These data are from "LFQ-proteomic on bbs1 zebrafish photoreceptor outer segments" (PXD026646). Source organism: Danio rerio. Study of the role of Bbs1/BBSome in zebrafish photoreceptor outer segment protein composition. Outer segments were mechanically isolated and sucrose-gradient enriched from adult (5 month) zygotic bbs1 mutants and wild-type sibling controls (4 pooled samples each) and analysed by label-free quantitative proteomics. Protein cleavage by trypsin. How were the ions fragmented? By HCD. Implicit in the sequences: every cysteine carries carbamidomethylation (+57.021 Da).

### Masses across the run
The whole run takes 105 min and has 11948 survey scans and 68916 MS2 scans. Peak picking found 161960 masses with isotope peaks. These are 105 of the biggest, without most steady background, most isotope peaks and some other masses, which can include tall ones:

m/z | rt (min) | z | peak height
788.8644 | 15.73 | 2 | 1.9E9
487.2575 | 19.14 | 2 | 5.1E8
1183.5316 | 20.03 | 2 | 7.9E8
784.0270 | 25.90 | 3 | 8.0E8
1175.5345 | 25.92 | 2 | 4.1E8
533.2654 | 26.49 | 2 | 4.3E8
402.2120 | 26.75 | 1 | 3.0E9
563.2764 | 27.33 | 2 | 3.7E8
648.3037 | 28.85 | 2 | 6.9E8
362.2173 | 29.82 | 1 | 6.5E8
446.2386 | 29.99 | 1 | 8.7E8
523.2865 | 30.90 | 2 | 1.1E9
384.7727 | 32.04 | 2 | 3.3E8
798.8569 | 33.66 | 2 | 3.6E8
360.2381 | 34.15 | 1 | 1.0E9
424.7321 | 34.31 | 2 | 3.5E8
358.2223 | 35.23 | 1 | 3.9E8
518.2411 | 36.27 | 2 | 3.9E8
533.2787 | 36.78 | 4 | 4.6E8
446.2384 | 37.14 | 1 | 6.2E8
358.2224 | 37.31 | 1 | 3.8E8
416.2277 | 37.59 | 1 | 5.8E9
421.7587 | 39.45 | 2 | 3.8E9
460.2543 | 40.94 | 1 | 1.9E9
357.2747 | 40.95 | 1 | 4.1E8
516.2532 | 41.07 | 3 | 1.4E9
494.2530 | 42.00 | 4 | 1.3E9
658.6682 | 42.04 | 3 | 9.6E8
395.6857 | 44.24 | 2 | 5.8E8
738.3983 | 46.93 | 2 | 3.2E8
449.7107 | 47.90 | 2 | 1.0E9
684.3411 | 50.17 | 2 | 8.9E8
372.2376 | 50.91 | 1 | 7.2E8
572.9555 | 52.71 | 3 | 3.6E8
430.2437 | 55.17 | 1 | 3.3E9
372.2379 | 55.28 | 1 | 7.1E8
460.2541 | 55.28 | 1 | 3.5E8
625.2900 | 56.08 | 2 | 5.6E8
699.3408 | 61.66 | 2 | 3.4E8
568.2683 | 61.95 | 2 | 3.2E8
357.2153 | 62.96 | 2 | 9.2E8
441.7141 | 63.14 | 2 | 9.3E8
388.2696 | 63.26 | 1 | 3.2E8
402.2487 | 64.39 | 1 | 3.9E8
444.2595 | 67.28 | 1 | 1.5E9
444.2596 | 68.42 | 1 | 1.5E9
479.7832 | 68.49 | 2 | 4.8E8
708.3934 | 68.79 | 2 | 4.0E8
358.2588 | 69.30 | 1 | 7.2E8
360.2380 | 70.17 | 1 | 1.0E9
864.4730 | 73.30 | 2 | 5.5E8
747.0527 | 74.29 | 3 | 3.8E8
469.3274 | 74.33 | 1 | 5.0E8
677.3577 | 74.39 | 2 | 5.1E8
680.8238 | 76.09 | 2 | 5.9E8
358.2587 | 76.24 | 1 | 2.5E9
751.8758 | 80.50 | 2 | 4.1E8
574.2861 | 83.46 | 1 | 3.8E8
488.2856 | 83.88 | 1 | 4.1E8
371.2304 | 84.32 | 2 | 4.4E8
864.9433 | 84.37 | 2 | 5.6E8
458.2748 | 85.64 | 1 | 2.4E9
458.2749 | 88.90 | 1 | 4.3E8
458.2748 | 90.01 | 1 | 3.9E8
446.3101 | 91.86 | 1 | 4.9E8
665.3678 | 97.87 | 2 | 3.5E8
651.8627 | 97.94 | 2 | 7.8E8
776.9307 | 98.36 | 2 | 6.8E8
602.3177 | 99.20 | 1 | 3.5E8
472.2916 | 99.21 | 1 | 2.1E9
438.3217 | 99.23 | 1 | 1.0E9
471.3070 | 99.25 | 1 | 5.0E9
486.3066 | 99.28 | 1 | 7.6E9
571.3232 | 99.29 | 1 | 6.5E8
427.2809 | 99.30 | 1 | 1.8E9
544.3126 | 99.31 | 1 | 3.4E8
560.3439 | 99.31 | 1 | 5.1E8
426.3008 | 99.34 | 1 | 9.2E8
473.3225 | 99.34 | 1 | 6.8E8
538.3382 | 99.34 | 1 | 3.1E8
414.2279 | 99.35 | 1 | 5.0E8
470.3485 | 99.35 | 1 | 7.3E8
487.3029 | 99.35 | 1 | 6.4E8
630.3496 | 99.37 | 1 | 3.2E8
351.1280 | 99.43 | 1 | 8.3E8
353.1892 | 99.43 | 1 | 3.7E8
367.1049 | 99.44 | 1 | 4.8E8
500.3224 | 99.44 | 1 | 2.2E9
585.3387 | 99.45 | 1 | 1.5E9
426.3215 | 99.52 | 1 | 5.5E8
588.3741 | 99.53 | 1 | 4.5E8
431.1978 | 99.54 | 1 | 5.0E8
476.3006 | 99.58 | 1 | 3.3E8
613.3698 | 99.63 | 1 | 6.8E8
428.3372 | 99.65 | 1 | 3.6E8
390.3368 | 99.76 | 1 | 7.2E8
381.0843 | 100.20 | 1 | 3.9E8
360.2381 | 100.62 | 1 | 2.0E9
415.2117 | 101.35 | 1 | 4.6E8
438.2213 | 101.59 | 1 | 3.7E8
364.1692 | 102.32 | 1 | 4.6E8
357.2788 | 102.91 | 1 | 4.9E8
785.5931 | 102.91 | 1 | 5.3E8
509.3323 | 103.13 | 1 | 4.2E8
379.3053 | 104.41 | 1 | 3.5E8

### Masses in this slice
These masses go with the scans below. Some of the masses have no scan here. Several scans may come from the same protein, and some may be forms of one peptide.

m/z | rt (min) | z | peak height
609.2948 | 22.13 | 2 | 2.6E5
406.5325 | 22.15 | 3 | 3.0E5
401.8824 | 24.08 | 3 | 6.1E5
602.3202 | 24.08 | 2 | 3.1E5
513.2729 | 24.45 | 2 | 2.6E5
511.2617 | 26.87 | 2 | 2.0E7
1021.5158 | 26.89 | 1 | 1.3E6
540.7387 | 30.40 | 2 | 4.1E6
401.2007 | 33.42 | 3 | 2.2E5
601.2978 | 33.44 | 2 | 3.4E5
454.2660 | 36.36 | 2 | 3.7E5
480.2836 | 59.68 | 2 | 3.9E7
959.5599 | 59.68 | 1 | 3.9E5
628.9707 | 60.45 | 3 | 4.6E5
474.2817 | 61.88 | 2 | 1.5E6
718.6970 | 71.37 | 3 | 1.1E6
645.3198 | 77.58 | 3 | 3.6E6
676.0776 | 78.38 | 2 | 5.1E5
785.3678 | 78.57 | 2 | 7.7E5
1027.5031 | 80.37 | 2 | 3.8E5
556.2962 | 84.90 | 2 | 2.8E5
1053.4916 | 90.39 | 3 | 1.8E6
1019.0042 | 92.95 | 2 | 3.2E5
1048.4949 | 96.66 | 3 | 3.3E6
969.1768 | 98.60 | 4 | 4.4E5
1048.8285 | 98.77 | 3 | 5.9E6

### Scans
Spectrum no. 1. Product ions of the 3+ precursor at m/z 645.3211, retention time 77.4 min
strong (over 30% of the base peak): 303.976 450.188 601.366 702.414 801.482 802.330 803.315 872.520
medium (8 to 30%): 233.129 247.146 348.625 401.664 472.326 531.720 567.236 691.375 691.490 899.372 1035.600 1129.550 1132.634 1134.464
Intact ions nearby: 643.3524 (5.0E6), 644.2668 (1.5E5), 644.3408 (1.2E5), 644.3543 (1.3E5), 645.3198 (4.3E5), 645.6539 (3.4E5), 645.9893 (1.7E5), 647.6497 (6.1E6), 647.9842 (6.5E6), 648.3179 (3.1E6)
Peak labels: b7+ (802.330), y6+ (702.414), y7+ (801.482), b8++ (450.188), y8+ (872.520), y5+ (601.366), b10++ (567.236), y4+ (472.326), b7++ (401.664), y9+ (1035.600), b8+ (899.372), b9++ (531.720), y10+ (1132.634)
Top hit: RPSAN(deam)CDPYAVTEALIR (prob. 80%) / none of these (prob. 20%)
Source protein: Glutamine synthetase (glula, Q7T2P7), if the peptide is right

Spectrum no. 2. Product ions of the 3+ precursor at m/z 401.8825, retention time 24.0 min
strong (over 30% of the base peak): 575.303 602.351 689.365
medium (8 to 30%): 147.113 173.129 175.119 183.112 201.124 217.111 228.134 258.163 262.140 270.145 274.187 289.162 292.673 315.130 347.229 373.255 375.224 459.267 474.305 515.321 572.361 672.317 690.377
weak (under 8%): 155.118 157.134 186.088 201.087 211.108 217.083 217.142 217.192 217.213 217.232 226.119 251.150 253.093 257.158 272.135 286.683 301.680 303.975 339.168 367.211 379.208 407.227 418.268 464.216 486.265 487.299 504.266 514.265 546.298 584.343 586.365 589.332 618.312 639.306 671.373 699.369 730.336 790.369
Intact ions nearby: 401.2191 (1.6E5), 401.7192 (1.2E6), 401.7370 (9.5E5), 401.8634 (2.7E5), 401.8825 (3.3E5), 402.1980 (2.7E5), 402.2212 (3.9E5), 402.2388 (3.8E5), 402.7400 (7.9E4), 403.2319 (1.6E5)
Peak labels: y6+ (690.377), y1+ (175.119), y2+ (274.187), y3+ (373.255), y4+ (474.305), b6+ (730.336), b4+ (514.265), y5+ (589.332), y2-NH3+ (257.158), a4+ (486.265), b3-H2O+ (367.211)
Top hit: ERVETDTVVR (prob. 99%)
Source protein: G-rich RNA sequence-binding factor 1 (grsf1, F8W4V6)

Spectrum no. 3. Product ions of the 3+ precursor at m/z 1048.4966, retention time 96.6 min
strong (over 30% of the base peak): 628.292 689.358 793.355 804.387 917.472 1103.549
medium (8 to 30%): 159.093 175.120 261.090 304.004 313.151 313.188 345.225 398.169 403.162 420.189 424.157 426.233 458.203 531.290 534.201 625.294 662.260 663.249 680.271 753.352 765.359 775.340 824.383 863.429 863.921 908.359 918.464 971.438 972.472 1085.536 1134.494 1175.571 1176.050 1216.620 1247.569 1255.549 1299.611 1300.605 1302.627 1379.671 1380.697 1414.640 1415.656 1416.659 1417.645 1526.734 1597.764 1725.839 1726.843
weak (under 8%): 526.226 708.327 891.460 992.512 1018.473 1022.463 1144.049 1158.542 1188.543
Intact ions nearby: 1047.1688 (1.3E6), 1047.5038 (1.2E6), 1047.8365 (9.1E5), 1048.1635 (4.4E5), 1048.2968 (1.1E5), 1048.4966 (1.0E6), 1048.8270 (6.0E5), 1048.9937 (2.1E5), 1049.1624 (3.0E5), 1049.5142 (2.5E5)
Peak labels: y10+ (1103.549), y8+ (804.387), y7+ (689.358), b6+ (793.355), y9+ (917.472), y11+ (1216.620), b12+ (1417.645), b3-NH3+ (403.162), y21++ (1175.571), b6-H2O+ (775.340), b5+ (680.271), y15+ iso1 (1726.843), b5-NH3+ (663.249), internal PQGDQV (625.294), b4-NH3+ (534.201), b3+ (420.189), y3+ (345.225), y13+ (1526.734), internal YME (424.157), y15+ (1725.839), y5+ (531.290), y10-H2O+ (1085.536), y14+ (1597.764), internal PQGD (398.169), b5-H2O+ (662.260), Imm-W (159.093), y1+ (175.120), y15++ (863.429), a6+ (765.359), internal ME (261.090), internal PQGDQ (526.226), b8+ (1018.473)
Top hit: QQYMELPQGDQVQAM(ox)YIWIDGTGEGLR picked at isotope +1 (prob. 99%)
Source protein: Glutamine synthetase (glula, Q7T2P7)

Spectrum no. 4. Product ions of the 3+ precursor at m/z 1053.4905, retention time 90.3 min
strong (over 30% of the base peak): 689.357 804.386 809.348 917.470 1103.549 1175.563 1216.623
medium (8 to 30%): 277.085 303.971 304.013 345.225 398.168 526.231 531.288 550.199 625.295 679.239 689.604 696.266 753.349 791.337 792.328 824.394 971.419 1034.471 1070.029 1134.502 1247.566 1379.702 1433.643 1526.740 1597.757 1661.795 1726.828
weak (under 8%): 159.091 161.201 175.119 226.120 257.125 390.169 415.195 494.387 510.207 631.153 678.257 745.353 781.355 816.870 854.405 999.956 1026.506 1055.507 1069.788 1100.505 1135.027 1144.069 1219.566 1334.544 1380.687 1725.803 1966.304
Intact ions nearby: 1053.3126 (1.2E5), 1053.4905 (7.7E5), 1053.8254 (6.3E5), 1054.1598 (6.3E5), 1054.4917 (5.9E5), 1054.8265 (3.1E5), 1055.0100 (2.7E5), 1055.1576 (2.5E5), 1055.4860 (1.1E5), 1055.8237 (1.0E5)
Peak labels: y10+ (1103.549), b6+ (809.348), y8+ (804.386), y9+ (917.470), y7+ (689.357), y11+ (1216.623), y21++ (1175.563), b5-NH3+ (679.239), b6-H2O+ (791.337), b6-NH3+ (792.328), y12+ (1379.702), y5+ (531.288), b12+ (1433.643), internal PQGD (398.168), y13+ (1526.740), b4-NH3+ (550.199), y3+ (345.225), b8+ (1034.471), y14+ (1597.757), internal PQGDQV (625.295), b5+ (696.266), internal M(ox)E (277.085), a6+ (781.355), y15-H2O++ (854.405), internal WID (415.195), y1+ (175.119), b6-CH4SO+ (745.353), b2+ (257.125), internal M(ox)EL (390.169), b5-H2O+ (678.257), Imm-W (159.091), internal PQ (226.120)
Top hit: QQYM(ox)ELPQGDQVQAM(ox)YIWIDGTGEGLR (prob. 99%)
Source protein: Glutamine synthetase (glula, Q7T2P7)

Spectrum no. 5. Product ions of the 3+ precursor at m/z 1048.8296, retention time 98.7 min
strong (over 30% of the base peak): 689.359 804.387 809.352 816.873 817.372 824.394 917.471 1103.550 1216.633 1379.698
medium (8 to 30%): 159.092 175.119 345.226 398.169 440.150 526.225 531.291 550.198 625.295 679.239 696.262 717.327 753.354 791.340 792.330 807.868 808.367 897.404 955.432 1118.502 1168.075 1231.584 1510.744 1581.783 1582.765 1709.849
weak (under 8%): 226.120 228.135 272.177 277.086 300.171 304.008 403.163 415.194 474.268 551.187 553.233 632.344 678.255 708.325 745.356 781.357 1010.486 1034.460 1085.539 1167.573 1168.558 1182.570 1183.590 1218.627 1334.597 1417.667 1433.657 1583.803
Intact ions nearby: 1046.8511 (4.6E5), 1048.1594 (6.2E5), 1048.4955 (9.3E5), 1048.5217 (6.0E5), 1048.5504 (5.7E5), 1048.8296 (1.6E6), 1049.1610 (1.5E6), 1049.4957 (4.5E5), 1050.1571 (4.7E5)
Peak labels: y10+ (1103.550), b6+ (809.352), y7+ (689.359), y8+ (804.387), y9+ (917.471), y11+ (1216.633), y12+ (1379.698), b6-NH3+ (792.330), b5-NH3+ (679.239), b6-H2O+ (791.340), internal PQGDQ (526.225), y3+ (345.226), y5+ (531.291), y13+ (1510.744), internal PQGDQV (625.295), internal PQGD (398.169), b4-NH3+ (550.198), y14+ (1581.783), y21++ iso1 (1168.075), y1+ (175.119), y15+ (1709.849), internal YM(ox)E (440.150), b5+ (696.262), Imm-W (159.092), internal M(ox)E (277.086), a6+ (781.357), y6+ (632.344), internal YM(ox)EL (553.233), b5-H2O+ (678.255), b8+ (1034.460), internal IW (300.171), y21++ (1167.573), b6-CH4SO+ (745.356), y4+ (474.268), internal PQ (226.120), internal QV (228.135), internal IW-CO (272.177), y10-H2O+ (1085.539), b3-NH3+ (403.163)
Top hit: QQYM(ox)ELPQGDQVQAMYIWIDGTGEGLR picked at isotope +2 (prob. 99%)
Source protein: Glutamine synthetase (glula, Q7T2P7)

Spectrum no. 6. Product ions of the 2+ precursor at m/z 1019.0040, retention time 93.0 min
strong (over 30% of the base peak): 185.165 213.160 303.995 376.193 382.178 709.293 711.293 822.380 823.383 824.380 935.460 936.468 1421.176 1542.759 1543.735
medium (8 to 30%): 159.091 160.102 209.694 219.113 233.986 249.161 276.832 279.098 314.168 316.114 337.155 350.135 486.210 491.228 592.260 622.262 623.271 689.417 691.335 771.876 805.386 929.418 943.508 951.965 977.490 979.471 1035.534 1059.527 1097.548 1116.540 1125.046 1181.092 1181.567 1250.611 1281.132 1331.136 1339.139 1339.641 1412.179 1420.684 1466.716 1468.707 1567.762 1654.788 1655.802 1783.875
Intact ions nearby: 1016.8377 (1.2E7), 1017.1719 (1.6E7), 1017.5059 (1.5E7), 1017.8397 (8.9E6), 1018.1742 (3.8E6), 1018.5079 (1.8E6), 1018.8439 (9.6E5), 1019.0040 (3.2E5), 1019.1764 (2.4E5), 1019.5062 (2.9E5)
Peak labels: y15+ (1542.759), b3+ (382.178), y15++ (771.876), y9+ (943.508), y16+ (1655.802), b2+ (219.113)
Top hit: AFYIPADMANPSDADLVVK (prob. 60%) / none of these (prob. 40%)
Source protein: Hydroxysteroid 11-beta-dehydrogenase 1-like protein (hsd11b1l, Q6PUF3), if the peptide is right

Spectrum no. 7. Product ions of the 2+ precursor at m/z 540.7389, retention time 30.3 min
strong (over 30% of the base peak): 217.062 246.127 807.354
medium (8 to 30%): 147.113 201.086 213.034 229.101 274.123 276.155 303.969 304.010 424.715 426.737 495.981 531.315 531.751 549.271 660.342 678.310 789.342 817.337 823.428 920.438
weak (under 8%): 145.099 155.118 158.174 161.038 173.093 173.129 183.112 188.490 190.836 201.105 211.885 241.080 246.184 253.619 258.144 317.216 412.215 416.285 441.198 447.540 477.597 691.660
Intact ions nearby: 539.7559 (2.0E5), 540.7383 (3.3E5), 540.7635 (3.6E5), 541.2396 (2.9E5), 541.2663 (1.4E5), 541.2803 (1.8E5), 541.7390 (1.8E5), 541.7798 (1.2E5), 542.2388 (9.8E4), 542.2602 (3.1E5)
Peak labels: a2+ (246.127), y6+ (807.354), y1+ (147.113), b2+ (274.123), y5+ (678.310), y4+ (549.271), y2+ (276.155), y7+ (920.438), y6-H2O+ (789.342), y2-H2O+ (258.144)
Top hit: CIEECIEK (prob. 99%)
Source protein: Glutamine synthetase (glula, Q7T2P7)

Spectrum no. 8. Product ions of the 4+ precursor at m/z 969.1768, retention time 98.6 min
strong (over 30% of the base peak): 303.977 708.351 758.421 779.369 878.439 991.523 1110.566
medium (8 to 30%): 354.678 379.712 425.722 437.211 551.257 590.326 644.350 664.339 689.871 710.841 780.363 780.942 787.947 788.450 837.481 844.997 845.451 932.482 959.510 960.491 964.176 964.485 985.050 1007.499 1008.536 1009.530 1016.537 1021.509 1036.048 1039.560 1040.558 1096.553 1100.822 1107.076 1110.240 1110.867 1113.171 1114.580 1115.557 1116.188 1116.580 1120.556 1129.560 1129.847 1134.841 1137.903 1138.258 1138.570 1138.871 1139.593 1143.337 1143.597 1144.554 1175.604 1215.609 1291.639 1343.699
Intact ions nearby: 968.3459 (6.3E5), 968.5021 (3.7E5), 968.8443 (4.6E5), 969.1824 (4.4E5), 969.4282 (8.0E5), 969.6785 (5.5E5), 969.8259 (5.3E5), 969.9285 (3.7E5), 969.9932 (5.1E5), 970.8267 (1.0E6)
Peak labels: y6+ (708.351), y6-CH4SO+ (644.350), y6++ (354.678)
Top hit: SIEDLPEWNFDGSSTYQAEGSNSDM(ox)YLIPAAM(ox)FR (prob. 60%) / none of these (prob. 40%)
Source protein: Glutamine synthetase (glula, Q7T2P7), if the peptide is right

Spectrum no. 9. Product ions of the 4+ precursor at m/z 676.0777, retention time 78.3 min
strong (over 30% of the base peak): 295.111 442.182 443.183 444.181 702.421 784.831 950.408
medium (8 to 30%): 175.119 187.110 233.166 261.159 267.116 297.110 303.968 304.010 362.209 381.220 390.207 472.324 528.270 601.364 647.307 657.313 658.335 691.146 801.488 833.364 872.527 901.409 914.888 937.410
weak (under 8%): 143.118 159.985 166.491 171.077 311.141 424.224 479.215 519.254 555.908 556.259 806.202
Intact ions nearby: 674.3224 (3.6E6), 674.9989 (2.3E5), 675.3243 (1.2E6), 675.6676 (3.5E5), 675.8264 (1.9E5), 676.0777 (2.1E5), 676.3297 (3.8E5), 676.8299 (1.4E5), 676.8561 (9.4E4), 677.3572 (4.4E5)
Peak labels: b13++ (784.831), b16++ (950.408), y6+ (702.421), y4+ (472.324), b15++ (914.888), y7+ (801.488), b14++ (833.364), y5+ (601.364), b11++ (647.307), y8+ (872.527), y1+ (175.119), b14+++ (555.908)
Top hit: GYFEDRRPSANCDPYAVTEALIR picked at isotope +1 (prob. 90%)
Source protein: Glutamine synthetase (glula, Q7T2P7)

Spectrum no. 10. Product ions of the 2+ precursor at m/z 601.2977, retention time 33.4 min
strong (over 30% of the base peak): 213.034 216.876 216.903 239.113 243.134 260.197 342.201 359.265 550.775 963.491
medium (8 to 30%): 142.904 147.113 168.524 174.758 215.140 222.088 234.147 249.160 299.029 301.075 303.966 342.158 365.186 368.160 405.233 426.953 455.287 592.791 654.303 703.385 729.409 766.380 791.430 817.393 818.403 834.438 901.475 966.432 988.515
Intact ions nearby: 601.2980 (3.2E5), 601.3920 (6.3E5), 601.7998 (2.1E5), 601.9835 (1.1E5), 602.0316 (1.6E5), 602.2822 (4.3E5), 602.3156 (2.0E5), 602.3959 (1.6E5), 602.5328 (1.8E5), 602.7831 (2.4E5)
Peak labels: b2+ (239.113), y9+ (963.491), y10++ (550.775), y1+ (147.113), y2+ (234.147), b3+ (368.160), b7+ (766.380), y8+ (834.438), parent-NH3++ (592.791), y3+ (365.186)
Top hit: THEDAVLAMSK (prob. 99%)
Source protein: G-rich RNA sequence-binding factor 1 (grsf1, F8W4V6)

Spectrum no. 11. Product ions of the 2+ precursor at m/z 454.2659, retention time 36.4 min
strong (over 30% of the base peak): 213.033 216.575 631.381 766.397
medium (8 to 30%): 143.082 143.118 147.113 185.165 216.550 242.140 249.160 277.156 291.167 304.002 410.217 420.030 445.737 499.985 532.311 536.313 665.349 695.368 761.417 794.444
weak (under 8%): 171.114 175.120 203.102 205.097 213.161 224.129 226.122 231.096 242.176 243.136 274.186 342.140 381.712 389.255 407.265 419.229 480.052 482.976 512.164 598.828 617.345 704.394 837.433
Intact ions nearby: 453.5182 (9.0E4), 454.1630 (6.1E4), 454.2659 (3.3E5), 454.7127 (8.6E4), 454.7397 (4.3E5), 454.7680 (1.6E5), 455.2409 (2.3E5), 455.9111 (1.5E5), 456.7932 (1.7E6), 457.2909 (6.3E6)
Peak labels: y6+ (631.381), a2+ (249.160), y1+ (147.113), b7+ (761.417), b2+ (277.156), y5+ (532.311), y7+ (794.444), y3+ (291.167), b6+ (704.394), y4+ (419.229)
Top hit: LYVIQSGK (prob. 99%)
Source protein: Iodothyronine deiodinase (dio1, A0A8M1P8S9)
Probably mixed in: AATEEFIK, charge 2, m/z 454.74; its peaks: b2+ (143.082), y3+ (407.265), y4+ (536.313), y5+ (665.349), y6+ (766.397), y7+ (837.433)

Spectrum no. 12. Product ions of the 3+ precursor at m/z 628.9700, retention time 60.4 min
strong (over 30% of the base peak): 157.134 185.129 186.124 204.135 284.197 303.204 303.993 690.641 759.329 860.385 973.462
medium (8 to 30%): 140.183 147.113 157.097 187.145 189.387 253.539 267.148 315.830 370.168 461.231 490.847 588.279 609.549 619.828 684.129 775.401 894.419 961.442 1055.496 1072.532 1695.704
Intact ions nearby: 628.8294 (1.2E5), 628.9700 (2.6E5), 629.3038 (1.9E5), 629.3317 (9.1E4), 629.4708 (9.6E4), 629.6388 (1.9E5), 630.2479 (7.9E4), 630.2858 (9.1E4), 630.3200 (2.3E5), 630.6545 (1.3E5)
Peak labels: y3+ (303.204), y2-H2O+ (186.124), y2+ (204.135), a2+ (157.097), b10+ (1072.532), y16++ (894.419), y1+ (147.113), y9+ (1055.496), b6+ (588.279), b4+ (370.168)
Top hit: PSGQAFIELEHEEDVGK (prob. 99%)
Source protein: G-rich RNA sequence-binding factor 1 (grsf1, F8W4V6)

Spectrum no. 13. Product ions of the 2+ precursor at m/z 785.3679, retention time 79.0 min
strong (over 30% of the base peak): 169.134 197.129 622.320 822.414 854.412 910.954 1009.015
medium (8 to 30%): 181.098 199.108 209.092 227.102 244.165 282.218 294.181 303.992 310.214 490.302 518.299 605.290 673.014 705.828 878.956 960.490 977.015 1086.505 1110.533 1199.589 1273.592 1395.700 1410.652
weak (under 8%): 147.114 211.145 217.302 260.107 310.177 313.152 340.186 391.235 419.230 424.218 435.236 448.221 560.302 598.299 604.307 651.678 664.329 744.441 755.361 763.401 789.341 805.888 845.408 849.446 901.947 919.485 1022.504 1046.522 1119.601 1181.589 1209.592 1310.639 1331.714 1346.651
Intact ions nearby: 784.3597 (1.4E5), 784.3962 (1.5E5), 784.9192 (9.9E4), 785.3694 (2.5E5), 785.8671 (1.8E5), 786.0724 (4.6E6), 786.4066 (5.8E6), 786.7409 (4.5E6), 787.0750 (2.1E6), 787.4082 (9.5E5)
Peak labels: y2+ (244.165), b2+ (260.107), y7+ (763.401), y9+ (919.485), y12+ (1310.639), y1+ (147.114), y11+ (1181.589), y6+ (664.329)
Top hit: VCEDFGVVASFDPK (prob. 75%) / none of these (prob. 25%)
Source protein: Glutamine synthetase (glula, Q7T2P7), if the peptide is right

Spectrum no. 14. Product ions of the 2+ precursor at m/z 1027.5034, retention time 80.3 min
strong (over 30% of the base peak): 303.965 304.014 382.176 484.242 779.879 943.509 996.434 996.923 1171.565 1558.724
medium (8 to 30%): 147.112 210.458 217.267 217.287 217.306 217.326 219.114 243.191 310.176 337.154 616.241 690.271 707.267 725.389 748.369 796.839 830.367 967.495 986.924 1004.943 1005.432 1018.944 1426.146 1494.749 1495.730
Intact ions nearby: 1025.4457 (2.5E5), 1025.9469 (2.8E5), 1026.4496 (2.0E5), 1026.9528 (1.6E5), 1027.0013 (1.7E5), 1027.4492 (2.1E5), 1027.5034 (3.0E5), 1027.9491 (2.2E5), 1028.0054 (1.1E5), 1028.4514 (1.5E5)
Peak labels: b3+ (382.176), y15++ (779.879), y15+ (1558.724), b9+ (996.434), y9+ (943.509), y1+ (147.112), b2+ (219.114), y15-CH4SO+ (1494.749), internal PADM(ox)AN (616.241)
Top hit: AFYIPADM(ox)ANPSDADLVVK picked at isotope +1 (prob. 90%)
Source protein: Hydroxysteroid 11-beta-dehydrogenase 1-like protein (hsd11b1l, Q6PUF3)

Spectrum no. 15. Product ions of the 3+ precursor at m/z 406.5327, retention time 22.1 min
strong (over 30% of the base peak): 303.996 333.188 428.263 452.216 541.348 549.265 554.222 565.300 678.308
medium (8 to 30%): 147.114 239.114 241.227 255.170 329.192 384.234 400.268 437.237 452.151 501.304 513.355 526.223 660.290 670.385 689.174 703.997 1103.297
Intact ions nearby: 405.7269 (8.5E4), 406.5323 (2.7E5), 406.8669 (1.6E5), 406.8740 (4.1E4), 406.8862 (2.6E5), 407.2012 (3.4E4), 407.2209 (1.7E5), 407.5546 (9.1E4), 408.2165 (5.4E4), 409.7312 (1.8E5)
Peak labels: y4+ (452.216), b5+ (554.222), y5+ (565.300), y5-CH4SO+ (501.304), a5+ (526.223), y1+ (147.114), b2+ (239.114)
Top hit: THEDAVLAM(ox)SK (prob. 99%)
Source protein: G-rich RNA sequence-binding factor 1 (grsf1, F8W4V6)

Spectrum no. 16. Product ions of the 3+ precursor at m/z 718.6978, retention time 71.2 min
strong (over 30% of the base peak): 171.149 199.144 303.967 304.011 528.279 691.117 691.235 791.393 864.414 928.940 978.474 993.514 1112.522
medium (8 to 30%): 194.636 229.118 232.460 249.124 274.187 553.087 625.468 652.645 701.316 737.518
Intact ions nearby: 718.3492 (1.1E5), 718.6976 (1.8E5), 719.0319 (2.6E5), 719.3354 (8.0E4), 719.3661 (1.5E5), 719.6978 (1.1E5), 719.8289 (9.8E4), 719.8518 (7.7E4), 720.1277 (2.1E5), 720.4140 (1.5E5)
Peak labels: a2+ (171.149), y18++ (978.474), b2+ (199.144), y10+ (1112.522), y16++ (864.414), y17++ (928.940), y4+ (528.279), internal VE (229.118), y18+++ (652.645)
Top hit: VVVEFGPEGKPTGEAEAYFK (prob. 90%)
Source protein: G-rich RNA sequence-binding factor 1 (grsf1, F8W4V6)

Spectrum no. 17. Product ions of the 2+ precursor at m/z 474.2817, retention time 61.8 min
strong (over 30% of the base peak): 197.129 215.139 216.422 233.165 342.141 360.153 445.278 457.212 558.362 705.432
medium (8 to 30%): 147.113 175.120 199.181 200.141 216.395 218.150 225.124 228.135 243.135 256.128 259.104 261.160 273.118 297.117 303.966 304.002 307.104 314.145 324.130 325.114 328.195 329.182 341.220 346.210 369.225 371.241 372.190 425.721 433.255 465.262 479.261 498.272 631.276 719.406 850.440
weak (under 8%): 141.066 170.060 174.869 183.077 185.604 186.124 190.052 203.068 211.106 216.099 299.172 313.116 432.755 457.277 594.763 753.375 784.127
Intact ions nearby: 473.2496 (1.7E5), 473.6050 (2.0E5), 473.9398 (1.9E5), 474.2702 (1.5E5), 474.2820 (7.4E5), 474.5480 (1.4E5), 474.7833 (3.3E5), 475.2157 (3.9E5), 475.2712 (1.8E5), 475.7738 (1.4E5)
Peak labels: y4+ (445.278), a2+ (215.139), y6+ (705.432), y5+ (558.362), y3+ (346.210), b2+ (243.135), y1+ (147.113), y2+ (218.150), y3-NH3+ (329.182), internal IVQ (341.220), b2-H2O+ (225.124), b3-H2O+ (372.190), y2-H2O+ (200.141), internal VQA (299.172)
Top hit: ELFIVQAK (prob. 99%)
Source protein: G-rich RNA sequence-binding factor 1 (grsf1, F8W4V6)

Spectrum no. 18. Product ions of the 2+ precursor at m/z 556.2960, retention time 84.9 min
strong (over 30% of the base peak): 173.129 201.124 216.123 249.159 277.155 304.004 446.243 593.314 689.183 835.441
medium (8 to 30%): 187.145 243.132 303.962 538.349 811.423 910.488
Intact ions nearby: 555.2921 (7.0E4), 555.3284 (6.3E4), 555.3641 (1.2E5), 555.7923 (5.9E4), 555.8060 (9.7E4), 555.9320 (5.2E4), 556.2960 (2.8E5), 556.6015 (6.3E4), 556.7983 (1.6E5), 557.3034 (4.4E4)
Peak labels: a2+ (249.159), y7+ (835.441), y4+ (446.243), b2+ (277.155), y5+ (593.314), internal IE (243.132)
Top hit: YIEIFPAMK (prob. 90%)
Source protein: G-rich RNA sequence-binding factor 1 (grsf1, F8W4V6)

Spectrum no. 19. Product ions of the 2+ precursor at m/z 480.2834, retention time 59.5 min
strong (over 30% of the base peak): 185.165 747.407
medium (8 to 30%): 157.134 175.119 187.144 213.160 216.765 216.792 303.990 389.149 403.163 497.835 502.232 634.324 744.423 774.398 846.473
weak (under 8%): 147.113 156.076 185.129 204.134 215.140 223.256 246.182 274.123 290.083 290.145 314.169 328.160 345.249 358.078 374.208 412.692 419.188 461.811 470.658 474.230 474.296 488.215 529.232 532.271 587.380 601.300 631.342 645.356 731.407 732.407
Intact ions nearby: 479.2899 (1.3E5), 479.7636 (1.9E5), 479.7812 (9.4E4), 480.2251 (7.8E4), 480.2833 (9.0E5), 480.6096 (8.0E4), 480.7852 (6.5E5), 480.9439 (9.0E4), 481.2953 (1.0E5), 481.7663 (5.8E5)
Peak labels: y6+ (747.407), a2+ (185.165), b2+ (213.160), y7+ (846.473), y5+ (634.324), internal VLCE (502.232), internal LCE (403.163), internal CEV (389.149), y6++ (374.208), internal LC (274.123), y2+ (246.182), y1+ (147.113), y4+ (474.296), y3+ (345.249), internal CE (290.083), internal CEVV (488.215)
Top hit: LVLCEVVK (prob. 98%)
Source protein: Glutamine synthetase (glula, Q7T2P7)

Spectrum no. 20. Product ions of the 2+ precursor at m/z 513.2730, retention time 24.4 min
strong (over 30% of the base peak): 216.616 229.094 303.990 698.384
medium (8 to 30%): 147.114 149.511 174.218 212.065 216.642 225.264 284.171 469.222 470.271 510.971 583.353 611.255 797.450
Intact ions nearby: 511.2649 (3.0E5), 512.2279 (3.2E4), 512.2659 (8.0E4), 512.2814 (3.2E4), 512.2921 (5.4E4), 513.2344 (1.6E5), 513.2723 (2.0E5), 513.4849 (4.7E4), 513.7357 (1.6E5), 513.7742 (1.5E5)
Peak labels: y6+ (698.384), b2+ (229.094), y7+ (797.450), y5+ (583.353), y2+ (284.171), y4+ (470.271), b2-NH3+ (212.065), y1+ (147.114)
Top hit: NNVDISVHK (prob. 99%)
Source protein: Iodothyronine deiodinase (dio1, A0A8M1P8S9)

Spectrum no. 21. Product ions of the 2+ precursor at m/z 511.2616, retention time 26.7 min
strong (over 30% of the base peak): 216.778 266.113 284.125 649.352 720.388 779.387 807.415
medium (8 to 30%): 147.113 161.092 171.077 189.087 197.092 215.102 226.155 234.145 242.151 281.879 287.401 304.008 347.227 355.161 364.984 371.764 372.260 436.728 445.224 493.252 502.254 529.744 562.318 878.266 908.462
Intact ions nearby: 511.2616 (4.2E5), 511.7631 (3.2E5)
Peak labels: y6+ (649.352), y7+ (720.388), y8+ (807.415), b3-H2O+ (284.125), y2+ (234.145), b2-H2O+ (197.092), b4-H2O+ (355.161), b2+ (215.102), parent-H2O++ (502.254), y5+ (562.318), internal QL (242.151), y3+ (347.227), y1+ (147.113), y9+ (908.462), internal TS-CO (161.092), internal TS-H2O (171.077), internal TS (189.087)
Top hit: (ac)-ATSASSQLSK (prob. 99%)
Source protein: Glutamine synthetase (glula, Q7T2P7)

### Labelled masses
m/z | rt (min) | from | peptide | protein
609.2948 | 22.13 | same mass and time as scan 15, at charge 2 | THEDAVLAM(ox)SK | grsf1
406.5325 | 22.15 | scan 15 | THEDAVLAM(ox)SK | grsf1
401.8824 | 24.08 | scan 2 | ERVETDTVVR | grsf1
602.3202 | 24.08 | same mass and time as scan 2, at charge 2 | ERVETDTVVR | grsf1
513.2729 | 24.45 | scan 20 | NNVDISVHK | dio1
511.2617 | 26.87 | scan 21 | (ac)-ATSASSQLSK | glula
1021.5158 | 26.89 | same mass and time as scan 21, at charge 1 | (ac)-ATSASSQLSK | glula
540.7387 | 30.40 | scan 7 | CIEECIEK | glula
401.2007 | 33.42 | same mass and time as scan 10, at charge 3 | THEDAVLAMSK | grsf1
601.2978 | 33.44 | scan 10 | THEDAVLAMSK | grsf1
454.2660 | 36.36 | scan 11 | LYVIQSGK | dio1
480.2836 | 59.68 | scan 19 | LVLCEVVK | glula
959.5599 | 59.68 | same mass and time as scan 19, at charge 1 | LVLCEVVK | glula
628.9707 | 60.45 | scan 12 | PSGQAFIELEHEEDVGK | grsf1
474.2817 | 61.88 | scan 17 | ELFIVQAK | grsf1
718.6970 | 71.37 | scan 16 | VVVEFGPEGKPTGEAEAYFK | grsf1
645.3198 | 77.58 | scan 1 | RPSAN(deam)CDPYAVTEALIR (uncertain) | glula, if the peptide is right
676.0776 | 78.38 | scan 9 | GYFEDRRPSANCDPYAVTEALIR picked at isotope +1 | glula
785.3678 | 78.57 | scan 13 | VCEDFGVVASFDPK (uncertain) | glula, if the peptide is right
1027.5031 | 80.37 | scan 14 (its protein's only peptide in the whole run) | AFYIPADM(ox)ANPSDADLVVK picked at isotope +1 | hsd11b1l (rests on one peptide)
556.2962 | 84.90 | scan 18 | YIEIFPAMK | grsf1
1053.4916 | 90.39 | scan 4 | QQYM(ox)ELPQGDQVQAM(ox)YIWIDGTGEGLR | glula
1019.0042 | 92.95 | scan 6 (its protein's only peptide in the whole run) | AFYIPADMANPSDADLVVK (uncertain) | hsd11b1l, if the peptide is right (rests on one peptide)
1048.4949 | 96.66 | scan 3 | QQYMELPQGDQVQAM(ox)YIWIDGTGEGLR picked at isotope +1 | glula
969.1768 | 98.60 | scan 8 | SIEDLPEWNFDGSSTYQAEGSNSDM(ox)YLIPAAM(ox)FR (uncertain) | glula, if the peptide is right
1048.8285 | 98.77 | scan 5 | QQYM(ox)ELPQGDQVQAMYIWIDGTGEGLR picked at isotope +2 | glula

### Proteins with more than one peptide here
- Scans 2, 10, 12, 15, 16, 17 and 18: 6 peptides of G-rich RNA sequence-binding factor 1 (grsf1, F8W4V6). These scans cover residues 113-120, 157-173, 206-215, 281-289 and 350-380 of its 403 residues.
- Scans 3, 4, 5, 7, 9, 19 and 21: 5 peptides of Glutamine synthetase (glula, Q7T2P7). These scans cover residues 2-11, 15-41, 96-103, 269-276 and 335-357 of its 371 residues. Scans 1, 8 and 13 may belong here too.
- Scans 11 and 20: 2 peptides of Iodothyronine deiodinase (dio1, A0A8M1P8S9). These scans cover residues 173-181 and 222-229 of its 264 residues.